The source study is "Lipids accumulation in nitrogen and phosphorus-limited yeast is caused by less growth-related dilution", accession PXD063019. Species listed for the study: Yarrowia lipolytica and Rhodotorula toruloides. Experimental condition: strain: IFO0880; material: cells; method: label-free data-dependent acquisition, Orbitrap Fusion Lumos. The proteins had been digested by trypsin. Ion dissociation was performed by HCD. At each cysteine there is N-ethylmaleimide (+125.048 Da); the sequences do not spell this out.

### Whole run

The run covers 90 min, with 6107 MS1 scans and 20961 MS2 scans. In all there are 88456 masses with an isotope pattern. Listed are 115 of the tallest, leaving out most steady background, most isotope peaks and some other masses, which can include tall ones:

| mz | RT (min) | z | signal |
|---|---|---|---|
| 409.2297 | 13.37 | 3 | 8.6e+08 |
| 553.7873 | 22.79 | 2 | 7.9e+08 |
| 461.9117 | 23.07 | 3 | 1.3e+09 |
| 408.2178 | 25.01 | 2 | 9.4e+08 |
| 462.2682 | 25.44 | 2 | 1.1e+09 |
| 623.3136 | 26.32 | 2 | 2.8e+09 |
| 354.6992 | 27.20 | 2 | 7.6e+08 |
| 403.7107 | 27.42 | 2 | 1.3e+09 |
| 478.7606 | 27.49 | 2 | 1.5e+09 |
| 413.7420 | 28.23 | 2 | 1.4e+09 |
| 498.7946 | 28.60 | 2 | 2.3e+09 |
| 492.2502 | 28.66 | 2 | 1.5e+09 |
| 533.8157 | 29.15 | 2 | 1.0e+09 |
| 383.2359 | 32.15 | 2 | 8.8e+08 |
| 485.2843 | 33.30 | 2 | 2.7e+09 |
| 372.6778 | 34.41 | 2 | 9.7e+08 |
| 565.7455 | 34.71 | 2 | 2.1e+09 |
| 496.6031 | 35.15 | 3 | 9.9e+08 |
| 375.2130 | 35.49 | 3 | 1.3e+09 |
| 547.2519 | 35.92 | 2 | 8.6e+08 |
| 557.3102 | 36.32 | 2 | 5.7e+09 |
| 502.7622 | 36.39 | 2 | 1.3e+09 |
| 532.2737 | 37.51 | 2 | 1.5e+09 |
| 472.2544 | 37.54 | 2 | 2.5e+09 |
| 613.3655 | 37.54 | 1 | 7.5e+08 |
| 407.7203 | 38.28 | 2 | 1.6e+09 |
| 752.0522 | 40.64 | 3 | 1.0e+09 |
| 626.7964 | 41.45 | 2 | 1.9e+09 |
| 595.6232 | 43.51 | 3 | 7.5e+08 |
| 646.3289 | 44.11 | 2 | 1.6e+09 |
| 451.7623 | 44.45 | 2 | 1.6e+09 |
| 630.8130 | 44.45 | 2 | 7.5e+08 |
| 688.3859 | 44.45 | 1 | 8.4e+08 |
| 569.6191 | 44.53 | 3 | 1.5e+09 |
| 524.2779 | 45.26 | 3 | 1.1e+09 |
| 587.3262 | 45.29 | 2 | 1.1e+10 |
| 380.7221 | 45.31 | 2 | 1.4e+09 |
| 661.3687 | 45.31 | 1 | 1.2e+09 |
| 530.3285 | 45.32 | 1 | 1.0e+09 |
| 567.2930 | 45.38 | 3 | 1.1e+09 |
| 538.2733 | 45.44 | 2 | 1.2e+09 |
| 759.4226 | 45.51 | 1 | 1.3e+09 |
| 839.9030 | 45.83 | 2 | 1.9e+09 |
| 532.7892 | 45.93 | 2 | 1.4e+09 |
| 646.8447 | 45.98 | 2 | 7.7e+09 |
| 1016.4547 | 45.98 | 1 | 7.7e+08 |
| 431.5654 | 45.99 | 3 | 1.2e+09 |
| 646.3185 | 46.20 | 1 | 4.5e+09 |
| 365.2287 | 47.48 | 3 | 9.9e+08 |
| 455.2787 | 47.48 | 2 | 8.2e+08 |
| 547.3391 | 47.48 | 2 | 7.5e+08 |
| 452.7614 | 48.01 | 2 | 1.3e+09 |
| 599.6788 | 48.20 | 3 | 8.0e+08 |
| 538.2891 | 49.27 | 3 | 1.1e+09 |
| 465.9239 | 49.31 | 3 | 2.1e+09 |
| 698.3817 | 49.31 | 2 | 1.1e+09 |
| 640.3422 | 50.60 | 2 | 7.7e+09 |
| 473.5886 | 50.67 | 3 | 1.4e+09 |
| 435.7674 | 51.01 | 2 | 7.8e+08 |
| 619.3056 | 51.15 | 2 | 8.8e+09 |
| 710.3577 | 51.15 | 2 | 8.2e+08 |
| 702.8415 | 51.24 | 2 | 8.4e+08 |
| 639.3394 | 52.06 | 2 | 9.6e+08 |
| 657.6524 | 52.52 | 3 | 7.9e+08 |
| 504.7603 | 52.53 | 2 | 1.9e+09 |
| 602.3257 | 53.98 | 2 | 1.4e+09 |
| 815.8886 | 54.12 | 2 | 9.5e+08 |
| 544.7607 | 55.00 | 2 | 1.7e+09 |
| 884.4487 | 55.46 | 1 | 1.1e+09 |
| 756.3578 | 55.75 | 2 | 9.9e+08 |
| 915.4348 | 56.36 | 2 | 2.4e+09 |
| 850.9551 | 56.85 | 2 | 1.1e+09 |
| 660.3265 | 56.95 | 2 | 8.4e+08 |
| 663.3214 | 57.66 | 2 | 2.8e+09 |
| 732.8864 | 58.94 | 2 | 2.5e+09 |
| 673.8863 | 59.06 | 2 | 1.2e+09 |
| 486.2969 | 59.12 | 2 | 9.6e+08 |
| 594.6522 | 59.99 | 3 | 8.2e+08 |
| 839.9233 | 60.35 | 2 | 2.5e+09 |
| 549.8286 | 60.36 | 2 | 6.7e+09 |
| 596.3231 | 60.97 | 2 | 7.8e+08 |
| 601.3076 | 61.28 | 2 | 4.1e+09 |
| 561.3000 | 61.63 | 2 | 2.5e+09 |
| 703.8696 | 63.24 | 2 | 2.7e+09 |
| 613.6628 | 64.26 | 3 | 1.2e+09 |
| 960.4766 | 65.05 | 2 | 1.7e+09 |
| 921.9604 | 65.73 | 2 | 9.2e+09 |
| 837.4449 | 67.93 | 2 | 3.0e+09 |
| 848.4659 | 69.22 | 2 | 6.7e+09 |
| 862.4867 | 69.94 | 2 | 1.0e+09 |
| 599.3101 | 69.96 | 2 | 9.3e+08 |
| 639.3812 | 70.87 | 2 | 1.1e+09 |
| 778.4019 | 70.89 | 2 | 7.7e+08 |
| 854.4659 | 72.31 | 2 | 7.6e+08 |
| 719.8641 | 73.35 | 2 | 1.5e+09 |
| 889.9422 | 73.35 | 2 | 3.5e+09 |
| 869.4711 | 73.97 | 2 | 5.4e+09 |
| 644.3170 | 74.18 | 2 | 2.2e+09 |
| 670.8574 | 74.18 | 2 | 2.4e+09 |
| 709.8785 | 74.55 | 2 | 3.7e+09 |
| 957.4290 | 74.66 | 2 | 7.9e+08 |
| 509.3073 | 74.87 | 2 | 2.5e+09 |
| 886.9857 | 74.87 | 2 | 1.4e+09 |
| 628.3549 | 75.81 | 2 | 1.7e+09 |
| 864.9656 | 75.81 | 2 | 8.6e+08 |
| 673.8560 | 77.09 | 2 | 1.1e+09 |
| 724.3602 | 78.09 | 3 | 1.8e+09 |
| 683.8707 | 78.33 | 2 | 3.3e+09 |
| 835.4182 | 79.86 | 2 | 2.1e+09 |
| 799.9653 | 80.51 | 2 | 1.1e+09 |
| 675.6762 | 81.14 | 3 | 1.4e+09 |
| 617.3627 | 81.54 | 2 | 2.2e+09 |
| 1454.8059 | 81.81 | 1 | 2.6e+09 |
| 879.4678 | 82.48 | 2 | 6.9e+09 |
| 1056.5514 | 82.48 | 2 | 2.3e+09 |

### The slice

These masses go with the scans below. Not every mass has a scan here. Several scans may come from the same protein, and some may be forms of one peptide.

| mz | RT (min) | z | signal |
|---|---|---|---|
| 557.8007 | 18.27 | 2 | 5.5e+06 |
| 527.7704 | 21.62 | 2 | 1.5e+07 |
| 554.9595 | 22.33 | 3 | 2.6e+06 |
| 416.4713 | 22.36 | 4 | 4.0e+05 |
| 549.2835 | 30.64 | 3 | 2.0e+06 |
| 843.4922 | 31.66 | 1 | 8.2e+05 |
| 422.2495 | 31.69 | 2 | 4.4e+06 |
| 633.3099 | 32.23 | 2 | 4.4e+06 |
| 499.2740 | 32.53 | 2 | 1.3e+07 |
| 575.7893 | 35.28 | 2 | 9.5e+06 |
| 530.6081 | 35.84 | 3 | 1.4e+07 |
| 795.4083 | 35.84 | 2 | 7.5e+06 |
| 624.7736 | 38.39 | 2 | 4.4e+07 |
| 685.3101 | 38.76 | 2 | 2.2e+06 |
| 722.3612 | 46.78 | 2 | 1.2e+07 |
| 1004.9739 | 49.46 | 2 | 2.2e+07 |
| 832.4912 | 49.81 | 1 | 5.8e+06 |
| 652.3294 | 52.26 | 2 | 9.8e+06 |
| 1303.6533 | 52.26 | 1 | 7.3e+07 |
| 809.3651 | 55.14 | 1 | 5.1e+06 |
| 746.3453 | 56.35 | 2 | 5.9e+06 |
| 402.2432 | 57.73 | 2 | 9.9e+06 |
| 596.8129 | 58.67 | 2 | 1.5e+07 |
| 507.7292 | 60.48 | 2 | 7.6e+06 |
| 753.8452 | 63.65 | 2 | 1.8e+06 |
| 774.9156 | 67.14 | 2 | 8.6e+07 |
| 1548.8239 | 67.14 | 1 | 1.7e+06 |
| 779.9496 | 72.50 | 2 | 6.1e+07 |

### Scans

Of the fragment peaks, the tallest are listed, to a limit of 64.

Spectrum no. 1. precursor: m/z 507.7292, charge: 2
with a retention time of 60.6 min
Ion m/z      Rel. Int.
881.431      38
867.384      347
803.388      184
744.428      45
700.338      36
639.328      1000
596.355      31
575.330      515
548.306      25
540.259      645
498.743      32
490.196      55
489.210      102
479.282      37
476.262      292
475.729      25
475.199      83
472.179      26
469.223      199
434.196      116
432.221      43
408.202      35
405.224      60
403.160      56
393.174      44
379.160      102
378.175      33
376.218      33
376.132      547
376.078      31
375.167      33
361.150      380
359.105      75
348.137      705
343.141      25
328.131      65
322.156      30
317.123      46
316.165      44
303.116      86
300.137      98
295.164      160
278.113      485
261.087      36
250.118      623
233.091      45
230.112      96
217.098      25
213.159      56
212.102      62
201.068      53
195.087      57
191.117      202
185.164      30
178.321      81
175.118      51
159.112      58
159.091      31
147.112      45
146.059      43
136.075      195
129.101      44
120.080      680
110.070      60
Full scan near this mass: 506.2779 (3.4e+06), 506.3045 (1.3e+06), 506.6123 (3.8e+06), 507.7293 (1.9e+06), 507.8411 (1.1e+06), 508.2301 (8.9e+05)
Annotated peaks:
y(1)+ +R 175.118
y(2)+ +M[+15.9949] 322.156
y(3)+ +F 469.223
y(4)+ +A 540.259
y(5)+ +V 639.328
y(6)+ +C 867.384
y(6)++ 434.196
b(2)+ +FC 376.132
b(3)+ +V 475.199
y(3)-CH4SO+ 405.224
y(4)-CH4SO+ 476.262
y(5)-CH4SO+ 575.330
y(6)-CH4SO+ 803.388
a(2)+ 348.137
parent-CH4SO++ 475.729
internal-CV-CO 300.137
internal-CV 328.131
F immonium 120.080
Shortlist:
* FCVAFM[+15.9949]R (confidence 0.99)

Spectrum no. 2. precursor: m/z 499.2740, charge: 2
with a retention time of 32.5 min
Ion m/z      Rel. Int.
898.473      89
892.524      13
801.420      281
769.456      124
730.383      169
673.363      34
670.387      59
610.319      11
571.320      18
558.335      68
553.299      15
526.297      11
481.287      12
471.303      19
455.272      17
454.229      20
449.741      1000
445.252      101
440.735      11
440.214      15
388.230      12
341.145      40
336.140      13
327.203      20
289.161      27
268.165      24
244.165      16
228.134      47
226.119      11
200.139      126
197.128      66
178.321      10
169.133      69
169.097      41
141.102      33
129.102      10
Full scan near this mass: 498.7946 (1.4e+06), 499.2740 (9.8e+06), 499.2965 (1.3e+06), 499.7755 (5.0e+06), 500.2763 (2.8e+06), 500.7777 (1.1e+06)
Annotated peaks:
y(3)+ +GGR 289.161
y(4)+ +V 388.230
y(5)+ +G 445.252
y(6)+ +I 558.335
y(7)+ +D 673.363
y(8)+ +G 730.383
y(9)+ +A 801.420
y(10)+ +P 898.473
y(10)++ 449.741
b(2)+ +VP 197.128
b(3)+ +A 268.165
b(5)+ +GD 440.214
b(6)+ +I 553.299
b(7)+ +G 610.319
y(10)-H2O++ 440.735
a(2)+ 169.133
internal-PA-CO 141.102
internal-PA 169.097
internal-PAG 226.119
internal-IGVG 327.203
internal-PAGD 341.145
internal-PAGDI 454.229
Shortlist:
* VPAGDIGVGGR (confidence 0.99)

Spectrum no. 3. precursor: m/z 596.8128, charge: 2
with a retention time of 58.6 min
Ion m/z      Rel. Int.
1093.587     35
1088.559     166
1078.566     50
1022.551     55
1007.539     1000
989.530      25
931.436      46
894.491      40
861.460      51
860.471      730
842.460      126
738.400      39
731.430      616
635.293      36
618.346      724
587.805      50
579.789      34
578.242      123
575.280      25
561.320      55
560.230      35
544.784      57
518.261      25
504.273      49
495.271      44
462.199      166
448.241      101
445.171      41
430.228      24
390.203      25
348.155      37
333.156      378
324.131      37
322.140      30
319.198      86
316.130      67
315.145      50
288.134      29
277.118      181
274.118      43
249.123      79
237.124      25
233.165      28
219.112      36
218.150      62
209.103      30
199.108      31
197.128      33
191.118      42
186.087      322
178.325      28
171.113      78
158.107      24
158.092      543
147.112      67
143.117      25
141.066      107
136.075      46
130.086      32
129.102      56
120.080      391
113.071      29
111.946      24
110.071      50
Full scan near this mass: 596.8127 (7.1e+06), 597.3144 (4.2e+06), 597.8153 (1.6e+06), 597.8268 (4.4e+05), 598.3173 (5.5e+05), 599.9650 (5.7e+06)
Annotated peaks:
y(1)+ +K 147.112
y(2)+ +A 218.150
y(3)+ +T 319.198
y(4)+ +E 448.241
y(5)+ +L 561.320
y(6)+ +G 618.346
y(7)+ +I 731.430
y(8)+ +E 860.471
y(9)+ +F 1007.539
y(9)++ 504.273
y(10)+ +A 1078.566
b(2)+ +NA 186.087
b(3)+ +F 333.156
b(4)+ +E 462.199
b(5)+ +I 575.280
y(1)-H2O+ 129.102
y(1)-NH3+ 130.086
y(4)-H2O+ 430.228
y(8)-H2O+ 842.460
y(9)-H2O+ 989.530
y(9)-H2O++ 495.271
b(3)-H2O+ 315.145
b(3)-NH3+ 316.130
b(4)-NH3+ 445.171
a(2)+ 158.092
parent-H2O++ 587.805
internal-IG-CO 143.117
internal-IG 171.113
internal-AF-CO 191.118
internal-AF 219.112
internal-FE-CO 249.123
internal-FE 277.118
internal-AFE 348.155
internal-FEI 390.203
F immonium 120.080
Shortlist:
* NAFEIGLETAK (confidence 0.99)

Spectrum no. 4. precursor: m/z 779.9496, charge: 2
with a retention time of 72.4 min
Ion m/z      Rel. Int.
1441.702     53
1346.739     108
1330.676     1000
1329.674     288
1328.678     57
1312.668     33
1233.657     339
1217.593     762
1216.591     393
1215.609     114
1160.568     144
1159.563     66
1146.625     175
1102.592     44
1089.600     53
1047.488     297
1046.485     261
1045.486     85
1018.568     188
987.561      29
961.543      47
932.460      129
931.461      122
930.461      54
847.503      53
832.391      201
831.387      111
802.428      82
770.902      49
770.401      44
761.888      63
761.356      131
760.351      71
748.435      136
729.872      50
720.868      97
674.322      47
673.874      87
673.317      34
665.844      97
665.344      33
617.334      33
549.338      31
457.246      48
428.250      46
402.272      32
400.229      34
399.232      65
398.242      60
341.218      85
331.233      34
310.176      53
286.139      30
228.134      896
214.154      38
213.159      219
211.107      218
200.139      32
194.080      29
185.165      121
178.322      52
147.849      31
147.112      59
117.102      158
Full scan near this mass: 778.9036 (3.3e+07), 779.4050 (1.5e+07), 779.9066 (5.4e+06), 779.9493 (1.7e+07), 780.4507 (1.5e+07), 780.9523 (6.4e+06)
Annotated peaks:
y(1)+ +K 147.112
y(3)+ +AL 331.233
y(4)+ +A 402.272
y(5)+ +F 549.338
y(7)+ +AQ 748.435
y(8)+ +V 847.503
y(9)+ +N 961.543
y(10)+ +G 1018.568
y(11)+ +A 1089.600
y(12)+ +G 1146.625
y(13)+ +S 1233.657
y(13)++ 617.334
y(14)+ +I 1346.739
y(14)++ 673.874
b(2)+ +VL 213.159
a(2)+ 185.165
Shortlist:
* VLISGAGNVAQFAALK (confidence 0.99)
Looks chimeric with: VQIGLDVASSEFYK (2+), giving b(2)+ 228.134, y(2)+ 310.176, b(3)+ 341.218, b(4)+ 398.242, y(3)+ 457.246, y(5)+ 673.317, y(6)+ 760.351, y(7)+ 831.387, y(8)+ 930.461, y(9)+ 1045.486, y(12)+ 1328.678

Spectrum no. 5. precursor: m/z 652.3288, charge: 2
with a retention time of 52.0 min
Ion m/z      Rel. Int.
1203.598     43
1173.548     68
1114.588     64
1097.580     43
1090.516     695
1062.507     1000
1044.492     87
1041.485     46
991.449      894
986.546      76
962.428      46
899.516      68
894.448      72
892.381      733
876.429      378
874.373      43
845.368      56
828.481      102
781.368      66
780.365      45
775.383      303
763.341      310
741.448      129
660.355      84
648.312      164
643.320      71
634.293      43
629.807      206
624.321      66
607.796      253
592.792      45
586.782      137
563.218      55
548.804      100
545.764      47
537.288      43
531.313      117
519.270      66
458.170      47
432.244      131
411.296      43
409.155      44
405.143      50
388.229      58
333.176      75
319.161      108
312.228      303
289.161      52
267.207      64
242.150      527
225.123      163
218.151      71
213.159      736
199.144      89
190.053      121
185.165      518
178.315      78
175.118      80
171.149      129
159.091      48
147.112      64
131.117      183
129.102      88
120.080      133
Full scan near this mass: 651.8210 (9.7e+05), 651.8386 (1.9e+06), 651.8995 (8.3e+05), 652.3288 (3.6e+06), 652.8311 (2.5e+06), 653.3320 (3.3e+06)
Annotated peaks:
y(1)+ +K 147.112
y(2)+ +A 218.151
y(3)+ +D 333.176
y(4)+ +V 432.244
y(5)+ +V 531.313
y(6)+ +E 660.355
y(7)+ +D 775.383
y(8)+ +T 876.429
y(9)+ +W 1062.507
b(2)+ +LQ 242.150
y(1)-H2O+ 129.102
y(9)-H2O+ 1044.492
y(10)-NH3+ 1173.548
y(10)-H2O++ 586.782
b(2)-NH3+ 225.123
parent-H2O++ 643.320
W immonium 159.091
Shortlist:
* LQWTDEVVDAK (confidence 0.99)

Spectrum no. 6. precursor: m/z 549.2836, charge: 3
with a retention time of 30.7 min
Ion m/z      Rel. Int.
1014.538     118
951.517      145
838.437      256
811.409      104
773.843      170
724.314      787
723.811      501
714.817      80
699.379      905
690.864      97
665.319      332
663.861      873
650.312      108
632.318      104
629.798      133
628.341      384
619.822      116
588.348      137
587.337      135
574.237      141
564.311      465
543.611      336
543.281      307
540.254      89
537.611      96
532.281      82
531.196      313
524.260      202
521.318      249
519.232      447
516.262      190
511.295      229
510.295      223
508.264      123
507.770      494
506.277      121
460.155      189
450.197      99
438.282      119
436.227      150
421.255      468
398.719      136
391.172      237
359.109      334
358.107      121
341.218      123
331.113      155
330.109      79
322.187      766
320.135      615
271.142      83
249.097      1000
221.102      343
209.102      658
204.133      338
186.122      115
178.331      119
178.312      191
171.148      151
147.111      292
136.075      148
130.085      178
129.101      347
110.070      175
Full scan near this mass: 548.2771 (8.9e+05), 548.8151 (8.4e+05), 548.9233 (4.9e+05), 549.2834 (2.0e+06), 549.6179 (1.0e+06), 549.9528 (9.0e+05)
Annotated peaks:
y(1)+ +K 147.111
y(2)+ +G 204.133
y(10)+ 1014.538
y(10)++ 507.770
y(11)++ +I 564.311
y(12)++ +Q 628.341
y(13)++ +A 663.861
y(14)++ +A 699.379
b(2)+ +[-17.0265]-QH 249.097
b(3)+ +A 320.135
b(4)+ +A 391.172
b(5)+ +Q 519.232
b(6)+ +I 632.318
b(10)++ 524.260
b(12)++ +PN 629.798
b(13)++ +A 665.319
y(1)-H2O+ 129.101
y(1)-NH3+ 130.085
y(2)-H2O+ 186.122
y(12)-NH3++ 619.822
y(14)-NH3++ 690.864
a(2)+ 221.102
parent-H2O+++ 543.281
parent-NH3+++ 543.611
internal-HA 209.102
internal-AAQ 271.142
H immonium 110.070
Shortlist:
* [-17.0265]-QHAAQIGSDRPNALGK (confidence 0.99)

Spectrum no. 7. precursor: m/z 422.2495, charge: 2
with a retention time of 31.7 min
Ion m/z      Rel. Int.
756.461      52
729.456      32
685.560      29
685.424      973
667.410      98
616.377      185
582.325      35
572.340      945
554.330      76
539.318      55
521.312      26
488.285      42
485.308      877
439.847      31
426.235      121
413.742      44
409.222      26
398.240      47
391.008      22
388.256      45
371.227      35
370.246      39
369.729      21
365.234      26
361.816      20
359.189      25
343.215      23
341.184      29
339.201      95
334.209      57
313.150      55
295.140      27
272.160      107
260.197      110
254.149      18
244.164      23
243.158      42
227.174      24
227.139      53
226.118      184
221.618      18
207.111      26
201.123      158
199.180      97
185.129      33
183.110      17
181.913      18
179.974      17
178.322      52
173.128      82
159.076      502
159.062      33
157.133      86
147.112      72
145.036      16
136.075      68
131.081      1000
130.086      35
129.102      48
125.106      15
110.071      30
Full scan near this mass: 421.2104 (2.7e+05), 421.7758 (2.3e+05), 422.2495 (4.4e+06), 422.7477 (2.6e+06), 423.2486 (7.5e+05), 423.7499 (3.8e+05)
Annotated peaks:
y(1)+ +K 147.112
y(2)+ +I 260.197
y(3)+ +Q 388.256
y(4)+ +P 485.308
y(4)++ 243.158
y(5)+ +S 572.340
y(6)+ +L 685.424
y(6)++ 343.215
y(7)+ +A 756.461
b(2)+ +SA 159.076
b(3)+ +L 272.160
b(4)+ +S 359.189
y(1)-H2O+ 129.102
y(1)-NH3+ 130.086
y(3)-H2O+ 370.246
y(3)-NH3+ 371.227
y(5)-H2O+ 554.330
y(6)-H2O+ 667.410
y(6)-H2O++ 334.209
y(7)-H2O++ 369.729
b(3)-H2O+ 254.149
b(4)-H2O+ 341.184
a(2)+ 131.081
a(3)+ 244.164
internal-AL-CO 157.133
internal-LS-CO 173.128
internal-AL 185.129
internal-LS 201.123
internal-PQ 226.118
internal-SPQ-H2O 295.140
internal-SPQ 313.150
internal-PQI 339.201
internal-LSPQ 426.235
Shortlist:
* SALSPQIK (confidence 0.99)

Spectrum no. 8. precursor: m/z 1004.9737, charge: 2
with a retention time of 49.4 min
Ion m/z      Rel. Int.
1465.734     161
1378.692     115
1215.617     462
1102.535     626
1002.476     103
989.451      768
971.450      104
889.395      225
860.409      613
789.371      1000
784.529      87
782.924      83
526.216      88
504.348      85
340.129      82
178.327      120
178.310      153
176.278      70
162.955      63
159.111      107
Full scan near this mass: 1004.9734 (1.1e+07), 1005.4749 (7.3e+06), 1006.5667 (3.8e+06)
Annotated peaks:
y(7)+ 789.371
y(8)+ +A 860.409
y(9)+ +E 989.451
y(10)+ +I 1102.535
y(11)+ +L 1215.617
y(12)+ +Y 1378.692
b(10)-H2O+ 889.395
a(2)+ 159.111
Shortlist:
* SVGGGGESYLIEAPSQQDSK (confidence 0.90)

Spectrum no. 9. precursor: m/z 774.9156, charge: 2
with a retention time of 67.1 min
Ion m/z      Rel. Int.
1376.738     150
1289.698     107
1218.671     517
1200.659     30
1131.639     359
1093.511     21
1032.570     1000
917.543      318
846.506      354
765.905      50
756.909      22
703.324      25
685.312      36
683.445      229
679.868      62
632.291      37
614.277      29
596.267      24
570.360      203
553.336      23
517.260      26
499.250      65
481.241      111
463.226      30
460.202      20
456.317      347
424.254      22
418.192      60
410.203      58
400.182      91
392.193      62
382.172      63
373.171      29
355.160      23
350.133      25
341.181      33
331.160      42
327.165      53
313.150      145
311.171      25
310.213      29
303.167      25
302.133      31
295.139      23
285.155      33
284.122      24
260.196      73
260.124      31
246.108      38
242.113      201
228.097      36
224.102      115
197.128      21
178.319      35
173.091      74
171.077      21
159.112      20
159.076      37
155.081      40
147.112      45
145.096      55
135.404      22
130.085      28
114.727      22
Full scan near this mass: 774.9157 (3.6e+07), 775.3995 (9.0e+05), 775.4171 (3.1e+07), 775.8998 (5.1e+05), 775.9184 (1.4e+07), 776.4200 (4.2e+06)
Annotated peaks:
y(1)+ +K 147.112
y(2)+ +L 260.196
y(4)+ +PV 456.317
y(5)+ +N 570.360
y(6)+ +L 683.445
y(7)+ +Y 846.506
y(8)+ +A 917.543
y(9)+ +D 1032.570
y(10)+ +V 1131.639
y(11)+ +S 1218.671
y(12)+ +A 1289.698
y(13)+ +S 1376.738
b(2)+ +AT 173.091
b(3)+ +S 260.124
b(4)+ +A 331.160
b(5)+ +S 418.192
b(6)+ +V 517.260
b(7)+ +D 632.291
b(8)+ +A 703.324
b(11)+ +YLN 1093.511
y(1)-NH3+ 130.085
y(5)-NH3+ 553.336
y(11)-H2O+ 1200.659
y(13)-H2O++ 679.868
b(2)-H2O+ 155.081
b(3)-H2O+ 242.113
b(4)-H2O+ 313.150
b(5)-H2O+ 400.182
b(6)-H2O+ 499.250
b(7)-H2O+ 614.277
b(8)-H2O+ 685.312
a(2)+ 145.096
a(4)+ 303.167
parent-H2O++ 765.905
internal-SA 159.076
internal-PV 197.128
internal-SAS-H2O 228.097
internal-SAS 246.108
internal-SVD-H2O 284.122
internal-SVD 302.133
internal-PVL 310.213
internal-NPV 311.171
internal-DAY 350.133
internal-ASVD 373.171
internal-LNPV 424.254
Shortlist:
* ATSASVDAYLNPVLK (confidence 0.99)

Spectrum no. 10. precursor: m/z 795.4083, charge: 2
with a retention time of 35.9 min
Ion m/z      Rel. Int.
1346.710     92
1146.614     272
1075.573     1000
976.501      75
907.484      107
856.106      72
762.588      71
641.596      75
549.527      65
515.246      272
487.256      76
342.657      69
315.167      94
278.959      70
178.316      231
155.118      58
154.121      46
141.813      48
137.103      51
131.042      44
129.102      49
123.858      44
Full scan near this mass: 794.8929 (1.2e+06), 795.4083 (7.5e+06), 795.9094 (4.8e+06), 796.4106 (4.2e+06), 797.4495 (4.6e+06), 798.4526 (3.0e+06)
Annotated peaks:
y(9)+ 907.484
y(11)+ +PA 1075.573
y(12)+ +A 1146.614
b(5)+ 515.246
Shortlist:
* KDEAAPAASSSSLLSR (confidence 0.90)

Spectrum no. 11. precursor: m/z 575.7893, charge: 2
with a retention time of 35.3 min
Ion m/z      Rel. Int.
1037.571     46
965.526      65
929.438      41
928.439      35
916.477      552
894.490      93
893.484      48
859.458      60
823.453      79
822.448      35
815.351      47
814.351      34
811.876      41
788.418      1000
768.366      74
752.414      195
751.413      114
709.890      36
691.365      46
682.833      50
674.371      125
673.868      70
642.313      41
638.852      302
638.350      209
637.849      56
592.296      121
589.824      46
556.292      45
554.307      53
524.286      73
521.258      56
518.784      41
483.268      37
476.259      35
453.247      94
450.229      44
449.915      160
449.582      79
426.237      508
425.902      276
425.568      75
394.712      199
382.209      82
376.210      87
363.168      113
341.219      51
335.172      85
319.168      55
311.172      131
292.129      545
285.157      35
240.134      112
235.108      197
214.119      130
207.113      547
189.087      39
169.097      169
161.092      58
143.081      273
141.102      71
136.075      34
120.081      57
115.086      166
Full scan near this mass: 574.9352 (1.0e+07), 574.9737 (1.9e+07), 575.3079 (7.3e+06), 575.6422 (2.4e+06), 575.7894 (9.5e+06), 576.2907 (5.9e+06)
Annotated peaks:
y(5)+ 521.258
y(6)+ +A 592.296
y(7)+ +V 691.365
y(8)+ +P 788.418
y(8)++ 394.712
y(9)+ +A 859.458
y(10)+ +G 916.477
b(2)+ +SF 235.108
b(3)+ +G 292.129
b(4)+ +A 363.168
y(10)-NH3++ 450.229
a(2)+ 207.113
a(4)+ 335.172
internal-AA-CO 115.086
internal-AP-CO 141.102
internal-AA 143.081
internal-ST-CO 161.092
internal-AP 169.097
internal-ST 189.087
internal-PVAAS 426.237
F immonium 120.081
Shortlist:
* SFGAPVAASTDK (confidence 0.99)

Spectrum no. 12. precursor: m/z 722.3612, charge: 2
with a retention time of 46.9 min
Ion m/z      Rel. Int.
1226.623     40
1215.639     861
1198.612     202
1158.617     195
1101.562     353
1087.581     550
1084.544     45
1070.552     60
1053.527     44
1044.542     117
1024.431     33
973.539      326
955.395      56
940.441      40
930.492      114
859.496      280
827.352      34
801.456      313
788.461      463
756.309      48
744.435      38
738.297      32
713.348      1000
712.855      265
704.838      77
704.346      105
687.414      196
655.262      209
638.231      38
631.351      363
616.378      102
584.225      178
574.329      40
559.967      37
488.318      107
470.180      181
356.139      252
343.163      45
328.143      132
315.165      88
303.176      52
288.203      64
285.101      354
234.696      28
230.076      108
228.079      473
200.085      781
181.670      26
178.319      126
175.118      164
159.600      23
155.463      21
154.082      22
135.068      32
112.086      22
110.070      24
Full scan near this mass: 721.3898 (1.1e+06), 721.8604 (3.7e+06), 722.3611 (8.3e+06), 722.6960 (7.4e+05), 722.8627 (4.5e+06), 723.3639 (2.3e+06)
Annotated peaks:
y(1)+ +R 175.118
y(2)+ +Q 303.176
y(5)+ +SAI 574.329
y(6)+ +G 631.351
y(7)+ +I 744.435
y(8)+ +G 801.456
y(9)+ +E 930.492
y(10)+ +N 1044.542
y(11)+ +G 1101.562
b(3)+ +DGG 230.076
b(4)+ +I 343.163
y(11)-NH3+ 1084.544
a(4)+ 315.165
R-NH3 immonium 112.086
Shortlist:
* DGGIGNEGIGSAIQR (confidence 0.99)

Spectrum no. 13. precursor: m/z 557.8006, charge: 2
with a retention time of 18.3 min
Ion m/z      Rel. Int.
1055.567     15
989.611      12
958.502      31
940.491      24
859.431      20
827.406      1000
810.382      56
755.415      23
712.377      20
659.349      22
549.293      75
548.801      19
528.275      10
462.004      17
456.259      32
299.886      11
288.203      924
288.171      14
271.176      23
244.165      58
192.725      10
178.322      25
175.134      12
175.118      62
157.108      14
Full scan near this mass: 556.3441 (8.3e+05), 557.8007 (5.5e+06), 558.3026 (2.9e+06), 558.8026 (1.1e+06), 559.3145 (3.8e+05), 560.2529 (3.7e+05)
Annotated peaks:
y(1)+ +R 175.118
y(2)+ +I 288.203
y(7)+ 659.349
y(9)+ +AE 859.431
y(10)+ +V 958.502
b(4)+ 456.259
b(8)+ 712.377
b(9)+ +D 827.406
b(10)+ +I 940.491
y(1)-H2O+ 157.108
y(2)-NH3+ 271.176
y(5)-NH3+ 528.275
b(9)-NH3+ 810.382
parent-H2O++ 548.801
parent-NH3++ 549.293
Shortlist:
* RVAEGGAADIR (confidence 0.99)

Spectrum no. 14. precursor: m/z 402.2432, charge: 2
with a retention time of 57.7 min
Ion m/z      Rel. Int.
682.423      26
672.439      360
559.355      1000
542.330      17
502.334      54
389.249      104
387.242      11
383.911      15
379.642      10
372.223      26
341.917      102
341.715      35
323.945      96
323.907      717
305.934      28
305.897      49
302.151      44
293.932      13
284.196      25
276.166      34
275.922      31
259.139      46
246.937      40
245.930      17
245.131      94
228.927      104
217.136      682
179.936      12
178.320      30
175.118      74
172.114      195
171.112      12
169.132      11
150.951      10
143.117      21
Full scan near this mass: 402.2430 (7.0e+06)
Annotated peaks:
y(1)+ +R 175.118
y(2)+ +T 276.166
y(3)+ +L 389.249
y(4)+ +L 502.334
y(5)+ +G 559.355
y(6)+ +L 672.439
b(2)+ +ML 245.131
b(3)+ +G 302.151
y(2)-NH3+ 259.139
y(3)-NH3+ 372.223
y(5)-NH3+ 542.330
a(2)+ 217.136
internal-LG-CO 143.117
internal-LG 171.112
internal-LGL 284.196
Shortlist:
* MLGLLTR (confidence 0.98)

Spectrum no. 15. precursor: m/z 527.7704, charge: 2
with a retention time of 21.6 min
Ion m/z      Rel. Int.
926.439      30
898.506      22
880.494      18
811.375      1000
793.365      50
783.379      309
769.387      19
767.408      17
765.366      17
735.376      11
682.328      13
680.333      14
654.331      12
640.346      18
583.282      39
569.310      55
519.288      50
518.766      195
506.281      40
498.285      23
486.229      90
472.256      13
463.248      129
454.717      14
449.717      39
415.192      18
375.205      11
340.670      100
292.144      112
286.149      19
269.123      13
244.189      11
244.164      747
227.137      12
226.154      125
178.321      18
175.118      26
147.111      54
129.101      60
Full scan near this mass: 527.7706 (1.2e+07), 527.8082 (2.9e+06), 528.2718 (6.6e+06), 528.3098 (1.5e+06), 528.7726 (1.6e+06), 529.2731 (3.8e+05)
Annotated peaks:
y(1)+ +K 147.111
y(2)+ +P 244.164
y(3)+ +M 375.205
y(4)+ +P 472.256
y(5)+ +P 569.310
y(6)+ +A 640.346
y(7)+ +E 769.387
y(8)++ +R 463.248
b(2)+ +ER 286.149
b(3)+ +E 415.192
b(4)+ +A 486.229
b(5)+ +P 583.282
b(5)++ 292.144
b(6)+ +P 680.333
b(6)++ 340.670
b(7)+ +M 811.375
b(8)++ +P 454.717
y(1)-H2O+ 129.101
y(2)-H2O+ 226.154
y(2)-NH3+ 227.137
b(2)-NH3+ 269.123
b(7)-H2O+ 793.365
a(7)+ 783.379
parent-H2O++ 518.766
Shortlist:
* EREAPPMPK (confidence 0.99)

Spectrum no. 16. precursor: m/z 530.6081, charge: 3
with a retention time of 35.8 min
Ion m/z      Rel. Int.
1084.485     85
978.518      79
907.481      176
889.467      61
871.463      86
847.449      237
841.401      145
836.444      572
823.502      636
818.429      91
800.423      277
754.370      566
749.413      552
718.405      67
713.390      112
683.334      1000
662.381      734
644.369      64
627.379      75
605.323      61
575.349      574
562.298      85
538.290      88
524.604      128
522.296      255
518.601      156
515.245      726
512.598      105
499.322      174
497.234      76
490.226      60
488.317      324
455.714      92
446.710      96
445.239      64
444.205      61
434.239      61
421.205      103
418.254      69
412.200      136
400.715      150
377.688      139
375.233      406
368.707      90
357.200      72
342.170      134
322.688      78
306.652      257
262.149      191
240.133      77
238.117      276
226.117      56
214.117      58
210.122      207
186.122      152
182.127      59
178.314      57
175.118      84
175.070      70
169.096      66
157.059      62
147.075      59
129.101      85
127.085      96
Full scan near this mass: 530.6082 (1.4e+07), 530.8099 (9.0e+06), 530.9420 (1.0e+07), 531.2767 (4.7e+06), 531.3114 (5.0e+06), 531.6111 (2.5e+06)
Annotated peaks:
y(1)+ +R 175.118
y(2)+ +S 262.149
y(3)+ +L 375.233
y(4)+ +L 488.317
y(5)+ +S 575.349
y(6)+ +S 662.381
y(7)+ +S 749.413
y(8)+ +S 836.444
y(9)+ +A 907.481
y(10)+ +A 978.518
y(11)++ +P 538.290
b(4)+ 444.205
b(5)+ +A 515.245
b(6)++ +P 306.652
b(7)+ +A 683.334
b(7)++ 342.170
b(8)+ +A 754.370
b(8)++ 377.688
b(9)+ +S 841.401
b(9)++ 421.205
y(6)-H2O+ 644.369
y(6)-H2O++ 322.688
y(8)-H2O+ 818.429
y(9)-H2O+ 889.467
y(9)-H2O++ 445.239
b(2)-H2O+ 226.117
b(5)-H2O+ 497.234
b(9)-H2O++ 412.200
b(10)-H2O++ 455.714
b(12)-H2O+ 1084.485
parent-H2O+++ 524.604
internal-SS-CO 147.075
internal-SS-H2O 157.059
internal-AP 169.096
internal-SS 175.070
internal-AAP 240.133
Shortlist:
* KDEAAPAASSSSLLSR (confidence 0.99)

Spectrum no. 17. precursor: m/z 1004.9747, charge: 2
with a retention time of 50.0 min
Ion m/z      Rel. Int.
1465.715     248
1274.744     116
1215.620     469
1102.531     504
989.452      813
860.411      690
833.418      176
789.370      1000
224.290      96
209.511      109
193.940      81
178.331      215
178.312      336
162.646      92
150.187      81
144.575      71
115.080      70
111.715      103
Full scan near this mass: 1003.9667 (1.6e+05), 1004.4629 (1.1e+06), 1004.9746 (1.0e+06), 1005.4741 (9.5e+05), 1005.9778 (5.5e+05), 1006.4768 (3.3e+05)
Same precursor as scan 8. The peaks in common include scan 8's y(7)+, y(8)+, y(9)+, y(10)+ and y(11)+.
Annotated peaks:
y(7)+ 789.370
y(8)+ +A 860.411
y(9)+ +E 989.452
y(10)+ +I 1102.531
y(11)+ +L 1215.620
y(13)+ +SY 1465.715
Shortlist:
* SVGGGGESYLIEAPSQQDSK (confidence 0.90)

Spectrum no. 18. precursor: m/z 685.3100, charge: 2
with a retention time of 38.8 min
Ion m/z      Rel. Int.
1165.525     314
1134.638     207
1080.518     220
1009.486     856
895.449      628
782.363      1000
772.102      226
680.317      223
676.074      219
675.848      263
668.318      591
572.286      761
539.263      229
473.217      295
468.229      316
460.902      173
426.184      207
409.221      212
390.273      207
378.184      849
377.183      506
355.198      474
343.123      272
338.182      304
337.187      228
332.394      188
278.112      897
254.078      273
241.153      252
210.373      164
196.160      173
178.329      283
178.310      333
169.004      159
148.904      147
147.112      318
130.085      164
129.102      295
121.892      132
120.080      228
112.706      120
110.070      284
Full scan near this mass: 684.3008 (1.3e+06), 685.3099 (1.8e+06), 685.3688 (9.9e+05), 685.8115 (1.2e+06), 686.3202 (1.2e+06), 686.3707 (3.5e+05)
Annotated peaks:
y(2)+ +YR 338.182
y(3)+ +A 409.221
y(5)+ +QM 668.318
y(6)+ +N 782.363
y(7)+ +L 895.449
y(8)+ +N 1009.486
y(9)+ +A 1080.518
b(4)-H2O+ 343.123
Shortlist:
* DSSANLNQMAYR (confidence 0.99)

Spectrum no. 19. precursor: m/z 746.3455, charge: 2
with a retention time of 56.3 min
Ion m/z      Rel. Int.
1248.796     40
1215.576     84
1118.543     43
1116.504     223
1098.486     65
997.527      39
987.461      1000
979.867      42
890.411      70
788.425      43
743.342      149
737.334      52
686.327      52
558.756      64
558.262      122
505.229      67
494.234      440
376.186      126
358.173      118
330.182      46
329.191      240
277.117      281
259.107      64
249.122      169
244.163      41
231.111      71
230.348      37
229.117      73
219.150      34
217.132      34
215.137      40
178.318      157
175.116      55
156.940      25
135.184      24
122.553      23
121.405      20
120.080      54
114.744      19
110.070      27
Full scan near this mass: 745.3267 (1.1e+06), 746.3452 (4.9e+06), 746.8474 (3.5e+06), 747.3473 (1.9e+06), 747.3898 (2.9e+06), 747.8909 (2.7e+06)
Annotated peaks:
y(1)+ +R 175.116
y(3)+ +GP 329.191
y(6)+ +GGN[+0.9840] 558.262
y(7)+ +Q 686.327
y(8)+ +G 743.342
y(9)+ +F 890.411
y(10)+ +P 987.461
y(10)++ 494.234
y(11)+ +E 1116.504
y(11)++ 558.756
y(12)+ +V 1215.576
b(2)+ +EF 277.117
b(3)+ +V 376.186
b(4)+ +E 505.229
y(11)-H2O+ 1098.486
b(2)-H2O+ 259.107
b(3)-H2O+ 358.173
a(2)+ 249.122
parent-H2O++ 737.334
internal-VE 229.117
F immonium 120.080
Shortlist:
* EFVEPFGQGGN[+0.9840]GPR (confidence 0.95)

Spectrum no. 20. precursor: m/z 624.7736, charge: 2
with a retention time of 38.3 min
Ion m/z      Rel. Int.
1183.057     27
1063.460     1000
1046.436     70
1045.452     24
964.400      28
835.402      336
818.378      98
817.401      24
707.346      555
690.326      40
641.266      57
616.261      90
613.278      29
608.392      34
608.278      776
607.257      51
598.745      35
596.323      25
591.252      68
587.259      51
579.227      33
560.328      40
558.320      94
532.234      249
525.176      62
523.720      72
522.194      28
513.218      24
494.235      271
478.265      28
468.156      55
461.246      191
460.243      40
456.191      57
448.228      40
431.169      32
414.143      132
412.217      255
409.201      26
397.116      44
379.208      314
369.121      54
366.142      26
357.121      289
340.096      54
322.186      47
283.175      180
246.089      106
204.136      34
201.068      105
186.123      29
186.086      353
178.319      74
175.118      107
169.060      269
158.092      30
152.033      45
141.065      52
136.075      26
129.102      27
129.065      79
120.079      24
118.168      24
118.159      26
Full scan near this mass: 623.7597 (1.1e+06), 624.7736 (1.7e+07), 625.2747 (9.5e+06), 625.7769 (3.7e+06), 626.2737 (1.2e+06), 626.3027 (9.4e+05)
Annotated peaks:
y(1)+ +R 175.118
y(2)+ +F 322.186
y(3)+ +G 379.208
y(4)+ +N[+0.9840] 494.235
y(5)+ +N 608.278
y(6)+ +V 707.346
y(7)+ +Q 835.402
y(8)+ +C 1063.460
y(8)++ 532.234
b(2)+ +GQ 186.086
b(3)+ +C 414.143
b(5)+ +QV 641.266
y(5)-NH3+ 591.252
y(7)-NH3+ 818.378
y(8)-NH3+ 1046.436
y(8)-NH3++ 523.720
b(2)-NH3+ 169.060
b(3)-NH3+ 397.116
b(4)-NH3+ 525.176
a(2)+ 158.092
a(5)+ 613.278
parent-NH3++ 616.261
internal-QC 357.121
internal-CQV 456.191
F immonium 120.079
Shortlist:
* GQCQVNN[+0.9840]GFR (confidence 0.99)

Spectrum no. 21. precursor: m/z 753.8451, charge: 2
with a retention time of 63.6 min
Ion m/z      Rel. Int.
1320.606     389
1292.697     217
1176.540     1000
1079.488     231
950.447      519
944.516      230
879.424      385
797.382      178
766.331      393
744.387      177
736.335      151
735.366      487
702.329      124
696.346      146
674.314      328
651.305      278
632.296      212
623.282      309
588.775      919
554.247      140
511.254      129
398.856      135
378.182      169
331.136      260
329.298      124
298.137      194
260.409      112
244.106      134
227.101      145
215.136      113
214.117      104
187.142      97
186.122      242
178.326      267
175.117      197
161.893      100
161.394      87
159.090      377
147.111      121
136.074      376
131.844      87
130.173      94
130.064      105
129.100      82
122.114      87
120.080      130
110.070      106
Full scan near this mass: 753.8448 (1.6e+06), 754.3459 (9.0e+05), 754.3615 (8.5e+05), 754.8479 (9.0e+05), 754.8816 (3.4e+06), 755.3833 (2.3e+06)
Annotated peaks:
y(1)+ +R 175.117
y(5)+ 651.305
y(6)+ +D 766.331
y(7)+ +L 879.424
y(8)+ +A 950.447
y(9)+ +E 1079.488
y(10)+ +P 1176.540
y(10)++ 588.775
y(11)++ +S 632.296
y(12)+ +G 1320.606
b(2)+ +WG 244.106
b(3)+ +S 331.136
y(11)-H2O++ 623.282
internal-PE 227.101
internal-PEA 298.137
F immonium 120.080
W immonium 159.090
Shortlist:
* WGSPEALDAEFER (confidence 0.99)

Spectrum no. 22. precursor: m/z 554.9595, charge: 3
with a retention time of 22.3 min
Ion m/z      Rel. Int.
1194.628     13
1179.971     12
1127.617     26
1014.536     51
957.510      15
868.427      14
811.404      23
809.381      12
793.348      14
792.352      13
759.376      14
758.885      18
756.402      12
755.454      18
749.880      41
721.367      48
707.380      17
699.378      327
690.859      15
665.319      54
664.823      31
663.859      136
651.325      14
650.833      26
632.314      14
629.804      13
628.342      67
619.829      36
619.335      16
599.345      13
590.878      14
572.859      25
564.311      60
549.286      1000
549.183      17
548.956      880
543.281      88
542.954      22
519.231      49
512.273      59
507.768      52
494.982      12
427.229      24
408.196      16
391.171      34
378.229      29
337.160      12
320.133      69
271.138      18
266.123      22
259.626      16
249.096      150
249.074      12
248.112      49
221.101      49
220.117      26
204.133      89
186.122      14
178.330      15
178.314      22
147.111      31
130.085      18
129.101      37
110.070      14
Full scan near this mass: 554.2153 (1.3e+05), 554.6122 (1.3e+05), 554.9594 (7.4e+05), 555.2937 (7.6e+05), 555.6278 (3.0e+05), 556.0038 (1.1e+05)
Relative to scan 6, this peptide measures about 17.03 Da heavier. The peaks in common include scan 6's y(1)+, y(2)+, y(10)+, y(10)++, y(11)++, y(12)++, y(13)++ and y(14)++. Shifted by that mass: that scan's b(2)+ to 266.123, b(3)+ to 337.160, b(4)+ to 408.196.
Annotated peaks:
y(1)+ +K 147.111
y(2)+ +G 204.133
y(6)+ 599.345
y(7)+ +R 755.454
y(7)++ 378.229
y(9)+ +SD 957.510
y(10)+ +G 1014.536
y(10)++ 507.768
y(11)+ +I 1127.617
y(11)++ 564.311
y(12)++ +Q 628.342
y(13)++ +A 663.859
y(14)++ +A 699.378
y(15)+++ +H 512.273
b(2)+ +QH 266.123
b(3)+ +A 337.160
b(4)+ +A 408.196
b(15)++ 758.885
y(1)-H2O+ 129.101
y(1)-NH3+ 130.085
y(2)-H2O+ 186.122
y(8)-NH3++ 427.229
y(12)-H2O++ 619.335
y(12)-NH3++ 619.829
y(14)-NH3++ 690.859
b(2)-H2O+ 248.112
b(2)-NH3+ 249.096
b(3)-NH3+ 320.133
b(4)-NH3+ 391.171
b(5)-NH3+ 519.231
b(5)-H2O++ 259.626
b(6)-NH3+ 632.314
b(12)-NH3++ 629.804
b(13)-H2O++ 664.823
b(13)-NH3++ 665.319
b(14)-H2O++ 721.367
b(15)-H2O++ 749.880
parent-H2O+++ 548.956
parent-NH3+++ 549.286
internal-AAQ 271.138
H immonium 110.070
Shortlist:
* QHAAQIGSDRPNALGK (confidence 0.99)

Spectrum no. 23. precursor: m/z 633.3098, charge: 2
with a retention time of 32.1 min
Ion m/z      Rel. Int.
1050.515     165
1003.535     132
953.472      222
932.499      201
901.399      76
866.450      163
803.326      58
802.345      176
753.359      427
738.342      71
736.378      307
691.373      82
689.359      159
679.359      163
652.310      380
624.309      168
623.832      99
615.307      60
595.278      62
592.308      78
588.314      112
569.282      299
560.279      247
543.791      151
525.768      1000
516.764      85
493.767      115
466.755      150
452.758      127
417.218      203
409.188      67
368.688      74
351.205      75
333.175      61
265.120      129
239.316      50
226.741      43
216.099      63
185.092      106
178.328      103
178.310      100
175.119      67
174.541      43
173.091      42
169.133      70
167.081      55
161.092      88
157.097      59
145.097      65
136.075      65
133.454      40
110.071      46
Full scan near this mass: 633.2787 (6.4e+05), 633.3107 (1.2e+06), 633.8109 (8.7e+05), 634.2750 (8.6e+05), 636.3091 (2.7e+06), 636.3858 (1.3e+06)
Annotated peaks:
y(1)+ +R 175.119
y(3)+ +SM[+15.9949] 409.188
y(5)+ +SV 595.278
y(6)+ +G 652.310
y(7)+ +T 753.359
y(8)+ +L 866.450
y(9)+ +S 953.472
y(10)+ +P 1050.515
y(10)++ 525.768
y(11)++ +S 569.282
b(3)+ +GAS 216.099
y(6)-CH4SO+ 588.314
y(7)-CH4SO+ 689.359
y(10)-CH4SO++ 493.767
y(10)-H2O++ 516.764
y(11)-H2O++ 560.279
parent-H2O++ 624.309
internal-SP-CO 157.097
internal-SP-H2O 167.081
internal-SP 185.092
Shortlist:
* GASPSLTGSVSM[+15.9949]R (confidence 0.99)

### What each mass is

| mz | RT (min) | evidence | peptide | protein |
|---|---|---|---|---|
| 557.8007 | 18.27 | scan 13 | RVAEGGAADIR | Cytoplasmic protein (A0A0K3CBQ8) |
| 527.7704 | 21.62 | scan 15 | EREAPPMPK | Uncharacterized protein (A0A0K3CDJ5) |
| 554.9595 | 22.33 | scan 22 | QHAAQIGSDRPNALGK | DNA repair protein RAD14 (A0A511KFV5) |
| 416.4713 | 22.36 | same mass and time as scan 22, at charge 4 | QHAAQIGSDRPNALGK | DNA repair protein RAD14 (A0A511KFV5) |
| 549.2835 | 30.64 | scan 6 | [-17.0265]-QHAAQIGSDRPNALGK | DNA repair protein RAD14 (A0A511KFV5) |
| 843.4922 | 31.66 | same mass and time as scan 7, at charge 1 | SALSPQIK | 5-oxoprolinase (A0A2T0A2F7) |
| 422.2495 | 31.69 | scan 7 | SALSPQIK | 5-oxoprolinase (A0A2T0A2F7) |
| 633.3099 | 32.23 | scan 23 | GASPSLTGSVSM[+15.9949]R | Uncharacterized protein (A0A0K3CDJ5) |
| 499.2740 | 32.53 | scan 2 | VPAGDIGVGGR | Glutamate dehydrogenase (A0A2T0AFQ8) |
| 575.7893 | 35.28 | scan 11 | SFGAPVAASTDK | Uncharacterized protein (A0A0K3CDJ5) |
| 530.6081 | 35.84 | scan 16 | KDEAAPAASSSSLLSR | Uncharacterized protein (A0A0K3CDJ5) |
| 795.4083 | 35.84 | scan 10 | KDEAAPAASSSSLLSR | Uncharacterized protein (A0A0K3CDJ5) |
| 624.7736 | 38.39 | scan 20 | GQCQVNN[+0.9840]GFR | Glutamate dehydrogenase (A0A2T0AFQ8) |
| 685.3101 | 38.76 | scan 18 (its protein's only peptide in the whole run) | DSSANLNQMAYR | glucan 1,3-beta-glucosidase (A0A0K3C9I2) (rests on one peptide) |
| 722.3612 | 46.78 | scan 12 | DGGIGNEGIGSAIQR | protein-serine/threonine phosphatase (A0A511KKU1) |
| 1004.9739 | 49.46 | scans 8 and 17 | SVGGGGESYLIEAPSQQDSK | Cytoplasmic protein (A0A0K3CBQ8) |
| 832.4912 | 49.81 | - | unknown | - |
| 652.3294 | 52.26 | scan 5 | LQWTDEVVDAK | Glutamate dehydrogenase (A0A2T0AFQ8) |
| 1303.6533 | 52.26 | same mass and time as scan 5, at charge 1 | LQWTDEVVDAK | Glutamate dehydrogenase (A0A2T0AFQ8) |
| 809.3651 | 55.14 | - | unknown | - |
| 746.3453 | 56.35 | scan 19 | EFVEPFGQGGN[+0.9840]GPR | protein-serine/threonine phosphatase (A0A511KKU1) |
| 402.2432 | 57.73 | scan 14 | MLGLLTR | Uncharacterized protein (A0A0K3CDJ5) |
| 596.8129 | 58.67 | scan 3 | NAFEIGLETAK | Glutamate dehydrogenase (A0A2T0AFQ8) |
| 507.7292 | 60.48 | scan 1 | FCVAFM[+15.9949]R | Glutamate dehydrogenase (A0A2T0AFQ8) |
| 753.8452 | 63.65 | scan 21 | WGSPEALDAEFER | DNA repair protein RAD14 (A0A511KFV5) |
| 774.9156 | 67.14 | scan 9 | ATSASVDAYLNPVLK | 5-oxoprolinase (A0A2T0A2F7) |
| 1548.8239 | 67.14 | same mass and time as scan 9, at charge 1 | ATSASVDAYLNPVLK | 5-oxoprolinase (A0A2T0A2F7) |
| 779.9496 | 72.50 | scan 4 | VLISGAGNVAQFAALK | Glutamate dehydrogenase (A0A2T0AFQ8) |

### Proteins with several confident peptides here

- Scans 1, 2, 3, 4, 5 and 20: 6 peptides of Glutamate dehydrogenase (AAT19DRAFT_12248, A0A2T0AFQ8). These scans cover residues 53-62, 127-133, 145-155, 217-232, 383-393 and 400-410 of its 444 residues.
- Scans 6, 21 and 22: 2 peptides of DNA repair protein RAD14 (Rt10032_c07g3259, A0A511KFV5). These scans cover residues 477-492 and 720-732 of its 799 residues.
- Scans 7 and 9: 2 peptides of 5-oxoprolinase (AAT19DRAFT_9537, A0A2T0A2F7). These scans cover residues 251-258 and 263-277 of its 761 residues.
- Scans 8, 13 and 17: 2 peptides of Cytoplasmic protein (FGENESH: predicted gene_5.595, A0A0K3CBQ8). These scans cover residues 97-116 and 623-633 of its 643 residues.
- Scans 10, 11, 14, 15, 16 and 23: 5 peptides of Uncharacterized protein (FGENESH: predicted gene_5.73, A0A0K3CDJ5). These scans cover residues 102-108, 337-349, 438-446 and 803-830 of its 1440 residues.
- Scans 12 and 19: 2 peptides of protein-serine/threonine phosphatase (Rt10032_c13g5019, A0A511KKU1). These scans cover residues 67-81 and 2348-2361 of its 2494 residues.